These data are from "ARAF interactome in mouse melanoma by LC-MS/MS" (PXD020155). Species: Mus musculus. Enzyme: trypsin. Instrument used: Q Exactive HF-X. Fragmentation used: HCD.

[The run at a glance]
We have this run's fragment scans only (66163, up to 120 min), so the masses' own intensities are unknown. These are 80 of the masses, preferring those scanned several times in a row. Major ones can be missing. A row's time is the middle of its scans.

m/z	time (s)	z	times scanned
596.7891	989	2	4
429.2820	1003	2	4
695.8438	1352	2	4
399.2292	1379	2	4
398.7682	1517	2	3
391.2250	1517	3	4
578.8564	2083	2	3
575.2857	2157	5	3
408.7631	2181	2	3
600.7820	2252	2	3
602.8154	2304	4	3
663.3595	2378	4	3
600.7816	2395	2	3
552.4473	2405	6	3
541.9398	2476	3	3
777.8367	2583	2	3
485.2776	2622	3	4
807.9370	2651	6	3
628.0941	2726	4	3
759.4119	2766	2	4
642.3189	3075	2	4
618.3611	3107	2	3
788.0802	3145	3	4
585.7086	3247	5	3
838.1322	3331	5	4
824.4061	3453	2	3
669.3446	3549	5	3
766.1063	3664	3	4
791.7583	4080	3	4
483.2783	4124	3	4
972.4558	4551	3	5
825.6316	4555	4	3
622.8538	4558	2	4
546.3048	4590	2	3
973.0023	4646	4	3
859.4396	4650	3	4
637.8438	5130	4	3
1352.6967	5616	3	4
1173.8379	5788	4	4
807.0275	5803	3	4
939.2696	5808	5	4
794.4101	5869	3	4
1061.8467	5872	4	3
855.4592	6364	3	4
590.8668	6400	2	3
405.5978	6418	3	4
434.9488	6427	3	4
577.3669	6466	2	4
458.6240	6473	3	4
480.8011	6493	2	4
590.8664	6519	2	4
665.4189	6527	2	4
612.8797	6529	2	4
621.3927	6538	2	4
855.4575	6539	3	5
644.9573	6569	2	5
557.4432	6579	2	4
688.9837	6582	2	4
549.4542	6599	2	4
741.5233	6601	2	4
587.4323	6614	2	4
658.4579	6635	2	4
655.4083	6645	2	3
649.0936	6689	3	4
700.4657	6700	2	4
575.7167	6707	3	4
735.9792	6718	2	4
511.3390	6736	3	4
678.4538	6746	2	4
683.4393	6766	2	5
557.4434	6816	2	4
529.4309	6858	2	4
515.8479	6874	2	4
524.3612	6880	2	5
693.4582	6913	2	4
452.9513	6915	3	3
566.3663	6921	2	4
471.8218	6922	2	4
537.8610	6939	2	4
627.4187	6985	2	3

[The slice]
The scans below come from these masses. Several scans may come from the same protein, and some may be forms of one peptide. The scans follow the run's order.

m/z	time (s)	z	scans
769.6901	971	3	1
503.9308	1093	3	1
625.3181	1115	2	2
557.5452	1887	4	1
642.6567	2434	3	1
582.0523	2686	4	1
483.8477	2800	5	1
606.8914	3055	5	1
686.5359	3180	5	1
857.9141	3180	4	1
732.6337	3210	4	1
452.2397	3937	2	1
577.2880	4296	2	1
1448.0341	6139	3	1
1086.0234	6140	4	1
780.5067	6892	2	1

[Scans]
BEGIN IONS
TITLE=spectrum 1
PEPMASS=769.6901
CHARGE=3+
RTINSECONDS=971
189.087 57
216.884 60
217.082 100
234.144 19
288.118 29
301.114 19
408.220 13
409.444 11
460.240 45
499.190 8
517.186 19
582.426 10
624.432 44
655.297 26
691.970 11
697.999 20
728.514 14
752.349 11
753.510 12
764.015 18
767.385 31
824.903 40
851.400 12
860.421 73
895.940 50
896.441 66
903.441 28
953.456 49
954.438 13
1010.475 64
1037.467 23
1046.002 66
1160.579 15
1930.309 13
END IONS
ID: SEANDAADSSAKEKGEEKPESK
Estimated confidence: confident
Fragment assignments: y2 (234.144) | y4 (460.240) | y8 (903.441) | y10 (1160.579) | y14^2 (767.385) | y15^2 (824.903) | y16^2 (860.421) | y17^2 (895.940) | y18^2 (953.456) | y19^2 (1010.475) | y20^2 (1046.002) | b2 (217.082) | b3 (288.118) | b5 (517.186) | b20^2 (1037.467) | a2 (189.087) | precursor-NH3^3 (764.015) | int. AND (301.114) | y17^2 M+1 (896.441)

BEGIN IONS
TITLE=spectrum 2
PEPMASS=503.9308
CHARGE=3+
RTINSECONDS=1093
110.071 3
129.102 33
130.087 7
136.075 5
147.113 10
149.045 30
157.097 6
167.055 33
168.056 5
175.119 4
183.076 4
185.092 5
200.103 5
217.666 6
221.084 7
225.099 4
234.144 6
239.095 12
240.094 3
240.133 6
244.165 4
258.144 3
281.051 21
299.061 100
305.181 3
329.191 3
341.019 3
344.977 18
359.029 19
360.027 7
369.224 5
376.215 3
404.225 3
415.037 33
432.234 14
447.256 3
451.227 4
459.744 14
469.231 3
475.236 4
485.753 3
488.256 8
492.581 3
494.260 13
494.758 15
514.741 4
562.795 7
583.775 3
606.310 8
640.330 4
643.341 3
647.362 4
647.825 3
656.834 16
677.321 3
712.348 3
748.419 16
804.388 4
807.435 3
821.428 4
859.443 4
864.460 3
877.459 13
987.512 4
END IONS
ID: SHRHQGPGGNLPPR
Estimated confidence: fairly confident
Fragment assignments: y1 (175.119) | y3 (369.224) | y8 (807.435) | y8^2 (404.225) | y9 (864.460) | y12^2 (643.341) | b2 (225.099) | b10^2 (514.741) | y10-NH3^2 (488.256) | imm(H) (110.071)
Looks chimeric with: KETSLAAASK, charge 2, m/z 503.28; its peaks: y1 (147.113) | y2 (234.144) | b2 (258.144) | y3 (305.181) | y4 (376.215) | y5 (447.256) | y8 (748.419) | b9 (859.443) | y9 (877.459)

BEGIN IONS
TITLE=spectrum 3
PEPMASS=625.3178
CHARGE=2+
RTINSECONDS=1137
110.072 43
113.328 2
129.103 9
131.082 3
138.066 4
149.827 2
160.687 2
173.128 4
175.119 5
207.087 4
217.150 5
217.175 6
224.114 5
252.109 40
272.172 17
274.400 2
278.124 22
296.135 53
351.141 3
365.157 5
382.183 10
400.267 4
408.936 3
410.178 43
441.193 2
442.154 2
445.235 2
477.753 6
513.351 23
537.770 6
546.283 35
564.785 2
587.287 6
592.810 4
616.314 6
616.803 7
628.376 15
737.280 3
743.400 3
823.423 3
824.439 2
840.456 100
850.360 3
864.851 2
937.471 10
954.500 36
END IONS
ID: SAHNPDDIKPR
Estimated confidence: confident
Fragment assignments: y1 (175.119) | y2 (272.172) | y3 (400.267) | y4 (513.351) | y5 (628.376) | y6 (743.400) | y7 (840.456) | y8 (954.500) | y8^2 (477.753) | y9^2 (546.283) | b3 (296.135) | b4 (410.178) | b7 (737.280) | b8 (850.360) | y7-NH3 (823.423) | y8-NH3 (937.471) | y9-NH3^2 (537.770) | b3-H2O (278.124) | a2 (131.082) | a4 (382.183) | precursor-H2O^2 (616.314) | precursor-NH3^2 (616.803) | int. HN-CO (224.114) | int. HN (252.109) | int. NPDD (442.154) | imm(H) (110.072)

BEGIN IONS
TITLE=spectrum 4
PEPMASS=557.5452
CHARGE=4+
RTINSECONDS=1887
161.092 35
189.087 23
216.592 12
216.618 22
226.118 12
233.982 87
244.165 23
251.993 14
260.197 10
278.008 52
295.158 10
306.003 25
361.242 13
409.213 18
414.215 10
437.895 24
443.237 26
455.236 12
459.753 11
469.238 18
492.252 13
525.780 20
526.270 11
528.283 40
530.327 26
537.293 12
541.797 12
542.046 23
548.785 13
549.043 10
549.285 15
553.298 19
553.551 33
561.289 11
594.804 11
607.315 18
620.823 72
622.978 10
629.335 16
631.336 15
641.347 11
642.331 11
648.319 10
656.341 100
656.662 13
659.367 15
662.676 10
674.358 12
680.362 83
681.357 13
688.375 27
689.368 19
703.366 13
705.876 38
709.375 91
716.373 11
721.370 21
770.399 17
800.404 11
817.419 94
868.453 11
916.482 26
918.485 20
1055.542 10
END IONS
ID: TSFRPVEVAGQHGGRSAETLK
Estimated confidence: confident
Fragment assignments: y2 (260.197) | y3 (361.242) | y9^2 (459.753) | y10^2 (528.283) | y12^2 (620.823) | y12^3 (414.215) | y13^2 (656.341) | y13^3 (437.895) | y14^2 (705.876) | y15^2 (770.399) | y17^2 (868.453) | y18^3 (631.336) | y19^3 (680.362) | y20^3 (709.375) | b2 (189.087) | b4 (492.252) | b5^2 (295.158) | b6 (688.375) | b7 (817.419) | b7^2 (409.213) | b8 (916.482) | b18^3 (622.978) | b19^3 (656.662) | b7-NH3 (800.404) | a2 (161.092) | int. PVEVAG (553.298)

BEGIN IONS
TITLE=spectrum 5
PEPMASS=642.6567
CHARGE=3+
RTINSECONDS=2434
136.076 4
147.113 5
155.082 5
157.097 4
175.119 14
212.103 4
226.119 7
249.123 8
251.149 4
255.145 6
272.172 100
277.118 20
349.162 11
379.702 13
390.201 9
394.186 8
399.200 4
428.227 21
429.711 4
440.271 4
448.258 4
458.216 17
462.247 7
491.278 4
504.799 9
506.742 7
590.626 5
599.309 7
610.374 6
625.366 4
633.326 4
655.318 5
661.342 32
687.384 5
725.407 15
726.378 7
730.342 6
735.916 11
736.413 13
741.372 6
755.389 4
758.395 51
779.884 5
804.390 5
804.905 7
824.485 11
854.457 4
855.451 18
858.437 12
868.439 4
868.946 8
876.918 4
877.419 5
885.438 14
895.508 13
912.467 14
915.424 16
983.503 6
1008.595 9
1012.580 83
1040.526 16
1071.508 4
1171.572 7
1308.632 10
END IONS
ID: GVPNHIHMGAGPPPQFNR
Estimated confidence: confident
Fragment assignments: y1 (175.119) | y5 (661.342) | y6 (758.395) | y6^2 (379.702) | y7 (855.451) | y7^2 (428.227) | y8 (912.467) | y9 (983.503) | y10 (1040.526) | y11 (1171.572) | y12 (1308.632) | y14^2 (779.884) | y16^2 (885.438) | y16^3 (590.626) | b2 (157.097) | b7 (755.389) | b11 (1071.508) | y6-NH3 (741.372) | y16-NH3^2 (876.918) | int. AGP (226.119) | int. PNH (349.162) | int. PNHI (462.247) | int. PNHIH (599.309) | int. PNHIHM (730.342) | y16-NH3^2 M+1 (877.419)

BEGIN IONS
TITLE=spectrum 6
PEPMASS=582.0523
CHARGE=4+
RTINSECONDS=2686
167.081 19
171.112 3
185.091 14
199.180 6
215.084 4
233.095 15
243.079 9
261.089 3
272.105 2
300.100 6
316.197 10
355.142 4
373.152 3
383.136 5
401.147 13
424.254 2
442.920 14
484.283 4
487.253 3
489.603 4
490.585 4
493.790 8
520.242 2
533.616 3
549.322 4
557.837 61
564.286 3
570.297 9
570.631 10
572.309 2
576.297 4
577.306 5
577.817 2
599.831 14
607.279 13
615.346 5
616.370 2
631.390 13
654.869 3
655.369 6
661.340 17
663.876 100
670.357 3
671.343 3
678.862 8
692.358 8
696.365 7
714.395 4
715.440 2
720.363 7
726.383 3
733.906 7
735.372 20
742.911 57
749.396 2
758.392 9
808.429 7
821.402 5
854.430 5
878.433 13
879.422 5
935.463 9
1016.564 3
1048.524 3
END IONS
ID: ELRGVPNHIHMGAGPPPQFNR isolated at M+1
Estimated confidence: fairly confident
Fragment assignments: y4 (564.286) | y5 (661.340) | y6 (758.392) | b9 (1016.564) | b12^2 (671.343) | b14^2 (735.372) | b14^3 (490.585) | b7-NH3 (749.396)

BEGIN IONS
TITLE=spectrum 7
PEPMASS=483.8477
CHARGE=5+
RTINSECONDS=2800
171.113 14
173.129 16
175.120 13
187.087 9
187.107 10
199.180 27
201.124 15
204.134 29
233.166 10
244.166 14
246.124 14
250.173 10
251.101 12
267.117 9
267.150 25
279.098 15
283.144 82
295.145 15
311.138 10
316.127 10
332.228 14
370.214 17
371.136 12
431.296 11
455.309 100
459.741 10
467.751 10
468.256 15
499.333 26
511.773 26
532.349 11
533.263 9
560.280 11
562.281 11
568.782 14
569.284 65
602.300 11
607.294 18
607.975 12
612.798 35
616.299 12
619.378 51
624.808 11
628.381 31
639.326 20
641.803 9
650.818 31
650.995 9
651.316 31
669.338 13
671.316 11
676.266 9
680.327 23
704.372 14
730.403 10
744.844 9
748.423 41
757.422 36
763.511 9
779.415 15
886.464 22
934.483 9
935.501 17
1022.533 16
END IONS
ID: GLFFEHDLRGQTQEEEVRPK
Estimated confidence: confident
Fragment assignments: y2 (244.166) | y4 (499.333) | y4^2 (250.173) | y5 (628.381) | y6 (757.422) | y7 (886.464) | y14^3 (562.281) | y15^3 (607.975) | y16^3 (650.995) | b2 (171.113) | b11^2 (650.818) | y6-H2O^2 (370.214) | b11^2 M+1 (651.316)
Looks chimeric with: FYDSWESTVKGK, charge 3, m/z 482.90; its peaks: y2 (204.134) | b2 (311.138) | y3 (332.228) | y4 (431.296) | y5 (532.349) | y6 (619.378) | y7 (748.423)

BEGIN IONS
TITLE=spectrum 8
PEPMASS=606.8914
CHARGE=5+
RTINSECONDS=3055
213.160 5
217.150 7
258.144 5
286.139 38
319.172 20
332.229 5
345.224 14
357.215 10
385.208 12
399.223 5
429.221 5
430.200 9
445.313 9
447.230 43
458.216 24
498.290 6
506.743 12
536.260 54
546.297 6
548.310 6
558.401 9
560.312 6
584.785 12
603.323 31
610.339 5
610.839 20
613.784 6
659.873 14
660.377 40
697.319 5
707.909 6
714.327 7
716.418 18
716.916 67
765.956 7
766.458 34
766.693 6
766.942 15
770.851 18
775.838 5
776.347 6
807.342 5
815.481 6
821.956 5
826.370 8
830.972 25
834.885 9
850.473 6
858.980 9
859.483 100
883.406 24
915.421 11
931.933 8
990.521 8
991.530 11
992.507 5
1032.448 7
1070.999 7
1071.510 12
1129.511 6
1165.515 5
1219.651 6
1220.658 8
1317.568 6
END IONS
ID: GVPNHIHMGAGPPPQFNRMEEMGVQSGR
Estimated confidence: fairly confident
Fragment assignments: y3 (319.172) | y4 (447.230) | y5 (546.297) | y6 (603.323) | y12^2 (697.319) | y13^2 (770.851) | y14^2 (834.885) | y15^2 (883.406) | y16^2 (931.933) | b11 (1071.510) | b11^2 (536.260) | b12^2 (584.785) | y4-H2O (429.221) | y4-NH3 (430.200) | y14-NH3^2 (826.370) | y21-H2O^2 (1129.511)

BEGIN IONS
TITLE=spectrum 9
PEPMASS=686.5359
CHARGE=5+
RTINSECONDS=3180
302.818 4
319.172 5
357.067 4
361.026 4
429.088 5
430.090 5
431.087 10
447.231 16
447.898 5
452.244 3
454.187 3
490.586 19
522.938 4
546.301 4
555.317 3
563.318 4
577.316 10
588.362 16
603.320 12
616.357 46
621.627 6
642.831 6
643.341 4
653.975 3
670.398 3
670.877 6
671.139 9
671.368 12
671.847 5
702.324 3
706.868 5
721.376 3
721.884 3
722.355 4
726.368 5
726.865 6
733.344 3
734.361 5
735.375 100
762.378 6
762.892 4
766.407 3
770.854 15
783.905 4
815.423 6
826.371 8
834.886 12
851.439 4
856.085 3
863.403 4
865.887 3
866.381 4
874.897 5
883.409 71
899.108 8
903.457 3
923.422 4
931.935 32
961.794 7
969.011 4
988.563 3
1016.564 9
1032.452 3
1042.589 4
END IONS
Compared with scan 8, the neutral mass is about 398.22 Da heavier. Recurring here: that scan's y3, y4, y5, y6, y13^2, y14^2, y15^2 and y16^2. Shifted by that mass, divided by the ion's charge: scan 8's b11^2 to 735.375 (b14^2 here), b12^2 to 783.905 (b15^2 here).
ID: ELRGVPNHIHMGAGPPPQFNRMEEMGVQSGR
Estimated confidence: confident
Fragment assignments: y3 (319.172) | y4 (447.231) | y5 (546.301) | y6 (603.320) | y7 (734.361) | y8 (863.403) | y13^2 (770.854) | y14^2 (834.886) | y15^2 (883.409) | y16^2 (931.935) | y16^3 (621.627) | y17^3 (653.975) | b5 (555.317) | b8^2 (452.244) | b9 (1016.564) | b10^2 (577.316) | b11^2 (642.831) | b12^3 (447.898) | b13^2 (706.868) | b14^2 (735.375) | b14^3 (490.586) | b15^2 (783.905) | b15^3 (522.938) | b23^3 (856.085) | b24^3 (899.108) | b26^3 (961.794) | y14-NH3^2 (826.371) | y15-NH3^2 (874.897) | y16-NH3^2 (923.422) | b14-H2O^2 (726.368) | b14-NH3^2 (726.865) | a9 (988.563)

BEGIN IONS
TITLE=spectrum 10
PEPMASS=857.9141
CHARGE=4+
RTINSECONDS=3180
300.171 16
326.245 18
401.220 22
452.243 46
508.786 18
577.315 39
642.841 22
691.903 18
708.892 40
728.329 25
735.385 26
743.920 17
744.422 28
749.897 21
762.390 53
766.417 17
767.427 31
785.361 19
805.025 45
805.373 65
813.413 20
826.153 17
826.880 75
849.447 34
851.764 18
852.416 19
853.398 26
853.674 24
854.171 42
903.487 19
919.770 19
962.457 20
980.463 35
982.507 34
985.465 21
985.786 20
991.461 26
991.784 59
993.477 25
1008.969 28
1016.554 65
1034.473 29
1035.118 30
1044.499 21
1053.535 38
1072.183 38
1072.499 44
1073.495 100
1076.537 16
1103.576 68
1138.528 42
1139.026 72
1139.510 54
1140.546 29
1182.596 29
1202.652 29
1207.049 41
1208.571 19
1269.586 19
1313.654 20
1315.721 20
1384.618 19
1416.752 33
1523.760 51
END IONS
The same neutral mass as scan 9, at another charge and at about the same time. The peaks in common include scan 9's b8^2, b9, b10^2, b11^2 and b14^2.
ID: ELRGVPNHIHMGAGPPPQFNRMEEMGVQSGR
Estimated confidence: fairly confident
Fragment assignments: y17^2 (980.463) | y18^2 (1008.969) | y19^2 (1044.499) | y21^2 (1138.528) | y22^2 (1207.049) | y22^3 (805.025) | b7 (766.417) | b8 (903.487) | b8^2 (452.243) | b9 (1016.554) | b9^2 (508.786) | b10^2 (577.315) | b11^2 (642.841) | b14^2 (735.385) | precursor-NH3^4 (853.674) | y21^2 M+1 (1139.026)

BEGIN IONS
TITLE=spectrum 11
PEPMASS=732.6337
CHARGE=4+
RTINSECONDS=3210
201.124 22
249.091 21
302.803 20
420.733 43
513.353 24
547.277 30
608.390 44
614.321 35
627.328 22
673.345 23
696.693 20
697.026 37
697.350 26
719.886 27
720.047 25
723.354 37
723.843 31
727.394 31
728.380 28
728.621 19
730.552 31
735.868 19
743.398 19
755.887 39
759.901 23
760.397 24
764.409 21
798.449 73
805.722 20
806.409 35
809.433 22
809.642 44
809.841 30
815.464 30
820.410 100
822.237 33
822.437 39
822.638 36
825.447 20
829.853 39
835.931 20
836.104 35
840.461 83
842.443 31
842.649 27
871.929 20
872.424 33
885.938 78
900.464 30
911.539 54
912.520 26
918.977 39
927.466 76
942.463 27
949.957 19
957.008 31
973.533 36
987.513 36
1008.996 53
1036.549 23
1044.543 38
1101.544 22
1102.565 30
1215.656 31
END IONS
Against scan 3, this peptide measures about 1677.88 Da heavier. Shared peaks include scan 3's y4, y6 and y7.
ID: SRQELIALYGYDIRSAHNPDDIKPR
Estimated confidence: fairly confident
Fragment assignments: y4 (513.353) | y6 (743.398) | y7 (840.461) | y7^2 (420.733) | y13^2 (759.901) | y16^2 (927.466) | y17^2 (1008.996) | b5 (614.321) | b7 (798.449) | b8 (911.539) | b16^2 (918.977) | b17^2 (987.513) | b18^2 (1044.543) | b18^3 (696.693) | b21^3 (805.722) | y7-H2O (822.437) | precursor-NH3^4 (728.380) | b18^3 M+1 (697.026) | y13^2 M+1 (760.397)

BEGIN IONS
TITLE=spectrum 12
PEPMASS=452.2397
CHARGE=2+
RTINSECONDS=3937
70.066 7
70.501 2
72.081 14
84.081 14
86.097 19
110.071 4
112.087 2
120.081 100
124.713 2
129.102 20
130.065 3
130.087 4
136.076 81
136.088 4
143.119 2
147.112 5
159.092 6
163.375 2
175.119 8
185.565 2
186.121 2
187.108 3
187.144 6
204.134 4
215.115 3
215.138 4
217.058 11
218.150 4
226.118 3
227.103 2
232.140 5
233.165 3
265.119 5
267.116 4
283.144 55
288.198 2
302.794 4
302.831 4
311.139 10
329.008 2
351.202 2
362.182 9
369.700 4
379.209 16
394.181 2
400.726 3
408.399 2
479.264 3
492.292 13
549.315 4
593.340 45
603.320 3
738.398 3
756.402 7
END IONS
ID: FYTLFGR
Estimated confidence: confident
Fragment assignments: y1 (175.119) | y2 (232.140) | y3 (379.209) | y4 (492.292) | y5 (593.340) | y6 (756.402) | b2 (311.139) | y2-NH3 (215.115) | y3-NH3 (362.182) | y6-H2O (738.398) | y6-H2O^2 (369.700) | a2 (283.144) | int. TL-CO (187.144) | int. TL (215.138) | int. YT (265.119) | imm(L/I) (86.097) | imm(R-NH3) (112.087) | imm(F) (120.081) | imm(Y) (136.076)

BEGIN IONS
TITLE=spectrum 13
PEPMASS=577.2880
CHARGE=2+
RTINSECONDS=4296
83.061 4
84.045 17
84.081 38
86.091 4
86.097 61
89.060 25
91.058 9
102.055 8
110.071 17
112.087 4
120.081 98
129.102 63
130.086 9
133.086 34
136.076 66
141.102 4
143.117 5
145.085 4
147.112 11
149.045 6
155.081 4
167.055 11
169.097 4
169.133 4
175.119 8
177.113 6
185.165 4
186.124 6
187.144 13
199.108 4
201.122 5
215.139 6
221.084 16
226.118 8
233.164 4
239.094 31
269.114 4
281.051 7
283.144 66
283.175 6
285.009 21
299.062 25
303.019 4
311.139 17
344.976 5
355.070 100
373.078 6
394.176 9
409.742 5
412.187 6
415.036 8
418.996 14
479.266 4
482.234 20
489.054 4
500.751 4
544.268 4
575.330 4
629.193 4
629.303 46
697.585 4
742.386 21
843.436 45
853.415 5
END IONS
Against scan 12, this peptide measures about 250.10 Da heavier. The peaks in common include that scan's b2. Shifted by that mass: scan 12's y2 to 482.234 (y4 here), y3 to 629.303 (y5 here), y4 to 742.386 (y6 here), y5 to 843.436 (y7 here).
ID: FYTLFGRSY
Estimated confidence: confident
Fragment assignments: y2 (269.114) | y4 (482.234) | y5 (629.303) | y6 (742.386) | y7 (843.436) | b2 (311.139) | b3 (412.187) | b3-H2O (394.176) | a2 (283.144) | int. TL-CO (187.144) | int. TL (215.139) | imm(L/I) (86.097) | imm(R-NH3) (112.087) | imm(F) (120.081) | imm(Y) (136.076)

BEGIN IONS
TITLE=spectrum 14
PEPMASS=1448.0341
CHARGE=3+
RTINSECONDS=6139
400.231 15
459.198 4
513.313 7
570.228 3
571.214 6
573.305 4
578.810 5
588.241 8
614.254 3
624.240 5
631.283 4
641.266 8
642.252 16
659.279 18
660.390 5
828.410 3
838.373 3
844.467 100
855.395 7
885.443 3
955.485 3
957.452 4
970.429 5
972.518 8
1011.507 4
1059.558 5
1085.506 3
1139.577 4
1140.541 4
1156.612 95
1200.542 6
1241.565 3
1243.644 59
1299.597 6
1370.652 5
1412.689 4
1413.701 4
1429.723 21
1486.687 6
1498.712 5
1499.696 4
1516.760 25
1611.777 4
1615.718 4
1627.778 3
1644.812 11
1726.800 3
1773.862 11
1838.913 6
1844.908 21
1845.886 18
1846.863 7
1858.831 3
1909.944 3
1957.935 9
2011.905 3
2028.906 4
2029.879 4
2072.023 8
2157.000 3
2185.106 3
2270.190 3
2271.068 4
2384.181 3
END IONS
ID: TGNWEAPVDSTTGGLEQDVAQLNIAEQSWSPSQPSFLQPR isolated at M+1
Estimated confidence: confident
Fragment assignments: y3 (400.231) | y4 (513.313) | y5 (660.390) | y7 (844.467) | y8 (972.518) | y9 (1059.558) | y10 (1156.612) | y10^2 (578.810) | y11 (1243.644) | y12 (1429.723) | y13 (1516.760) | y14 (1644.812) | y15 (1773.862) | y16 (1844.908) | y18 (2072.023) | y19 (2185.106) | y21 (2384.181) | b4 (459.198) | b5 (588.241) | b6 (659.279) | b8 (855.395) | b9 (970.429) | b15 (1486.687) | b16 (1615.718) | b18 (1858.831) | b20 (2028.906) | b21 (2157.000) | y8-NH3 (955.485) | y10-NH3 (1139.577) | y12-NH3 (1412.689) | y14-NH3 (1627.778) | b5-H2O (570.228) | b5-NH3 (571.214) | b6-H2O (641.266) | b6-NH3 (642.252) | b8-NH3 (838.373) | b20-NH3 (2011.905) | a6 (631.283) | int. PSFLQ (573.305) | y12-NH3 M+1 (1413.701)

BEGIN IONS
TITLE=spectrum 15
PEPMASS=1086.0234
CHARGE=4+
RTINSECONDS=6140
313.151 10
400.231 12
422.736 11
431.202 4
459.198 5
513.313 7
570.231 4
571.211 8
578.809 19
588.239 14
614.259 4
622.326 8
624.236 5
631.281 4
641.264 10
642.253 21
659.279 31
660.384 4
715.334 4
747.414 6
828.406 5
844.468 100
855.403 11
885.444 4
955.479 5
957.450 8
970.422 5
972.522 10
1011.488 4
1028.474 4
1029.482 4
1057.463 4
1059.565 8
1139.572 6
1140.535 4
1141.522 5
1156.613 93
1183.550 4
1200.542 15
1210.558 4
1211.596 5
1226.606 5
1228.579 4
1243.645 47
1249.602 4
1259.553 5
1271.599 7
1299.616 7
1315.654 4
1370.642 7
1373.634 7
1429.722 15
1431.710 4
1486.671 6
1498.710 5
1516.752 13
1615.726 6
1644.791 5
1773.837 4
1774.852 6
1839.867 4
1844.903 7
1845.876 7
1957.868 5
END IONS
ID: TGNWEAPVDSTTGGLEQDVAQLNIAEQSWSPSQPSFLQPR
Estimated confidence: confident
Fragment assignments: y3 (400.231) | y4 (513.313) | y5 (660.384) | y6 (747.414) | y7 (844.468) | y7^2 (422.736) | y8 (972.522) | y9 (1059.565) | y10 (1156.613) | y10^2 (578.809) | y11 (1243.645) | y11^2 (622.326) | y12 (1429.722) | y13 (1516.752) | y15 (1773.837) | y16 (1844.903) | b4 (459.198) | b5 (588.239) | b6 (659.279) | b8 (855.403) | b9 (970.422) | b10 (1057.463) | b12 (1259.553) | b15 (1486.671) | b16 (1615.726) | b19 (1957.868) | y10-NH3 (1139.572) | y11-NH3 (1226.606) | b5-H2O (570.231) | b5-NH3 (571.211) | b6-H2O (641.264) | b6-NH3 (642.253) | a4 (431.202) | a6 (631.281) | int. PSQ (313.151) | y15 M+1 (1774.852)

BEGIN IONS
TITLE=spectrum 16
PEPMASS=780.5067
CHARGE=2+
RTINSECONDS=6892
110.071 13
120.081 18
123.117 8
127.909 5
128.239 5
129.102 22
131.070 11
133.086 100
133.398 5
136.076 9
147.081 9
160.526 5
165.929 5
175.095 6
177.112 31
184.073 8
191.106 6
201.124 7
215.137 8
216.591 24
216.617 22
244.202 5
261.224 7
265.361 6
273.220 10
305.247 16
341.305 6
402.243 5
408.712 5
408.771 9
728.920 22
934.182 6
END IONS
ID: unknown

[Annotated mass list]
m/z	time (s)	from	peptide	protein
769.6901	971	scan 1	SEANDAADSSAKEKGEEKPESK	Casc3
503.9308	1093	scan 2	SHRHQGPGGNLPPR	Casc3
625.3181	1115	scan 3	SAHNPDDIKPR	Casc3
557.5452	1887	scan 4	TSFRPVEVAGQHGGRSAETLK	Casc3
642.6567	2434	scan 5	GVPNHIHMGAGPPPQFNR	Casc3
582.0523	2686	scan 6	ELRGVPNHIHMGAGPPPQFNR isolated at M+1	Casc3
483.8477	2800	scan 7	GLFFEHDLRGQTQEEEVRPK	Casc3
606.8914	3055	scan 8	GVPNHIHMGAGPPPQFNRMEEMGVQSGR	Casc3
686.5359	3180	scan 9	ELRGVPNHIHMGAGPPPQFNRMEEMGVQSGR	Casc3
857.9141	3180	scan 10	ELRGVPNHIHMGAGPPPQFNRMEEMGVQSGR	Casc3
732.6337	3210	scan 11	SRQELIALYGYDIRSAHNPDDIKPR	Casc3
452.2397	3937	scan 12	FYTLFGR	Eprs1
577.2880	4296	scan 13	FYTLFGRSY	Eprs1
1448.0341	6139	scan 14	TGNWEAPVDSTTGGLEQDVAQLNIAEQSWSPSQPSFLQPR isolated at M+1	Casc3
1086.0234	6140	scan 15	TGNWEAPVDSTTGGLEQDVAQLNIAEQSWSPSQPSFLQPR	Casc3
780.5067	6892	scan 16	unknown	-

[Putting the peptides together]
- Scans 1, 2, 3, 4, 5, 6, 7, 8, 9, 10, 11, 14 and 15: 11 peptides of Protein CASC3 (Casc3, Q8K3W3). These scans cover residues 115-136, 183-202, 229-253, 278-291, 321-341 and 443-513 of its 698 residues.
- Scans 12 and 13: 2 peptides of Bifunctional glutamate/proline--tRNA ligase (Eprs1, Q8CGC7). These scans cover residues 1504-1512 of its 1512 residues.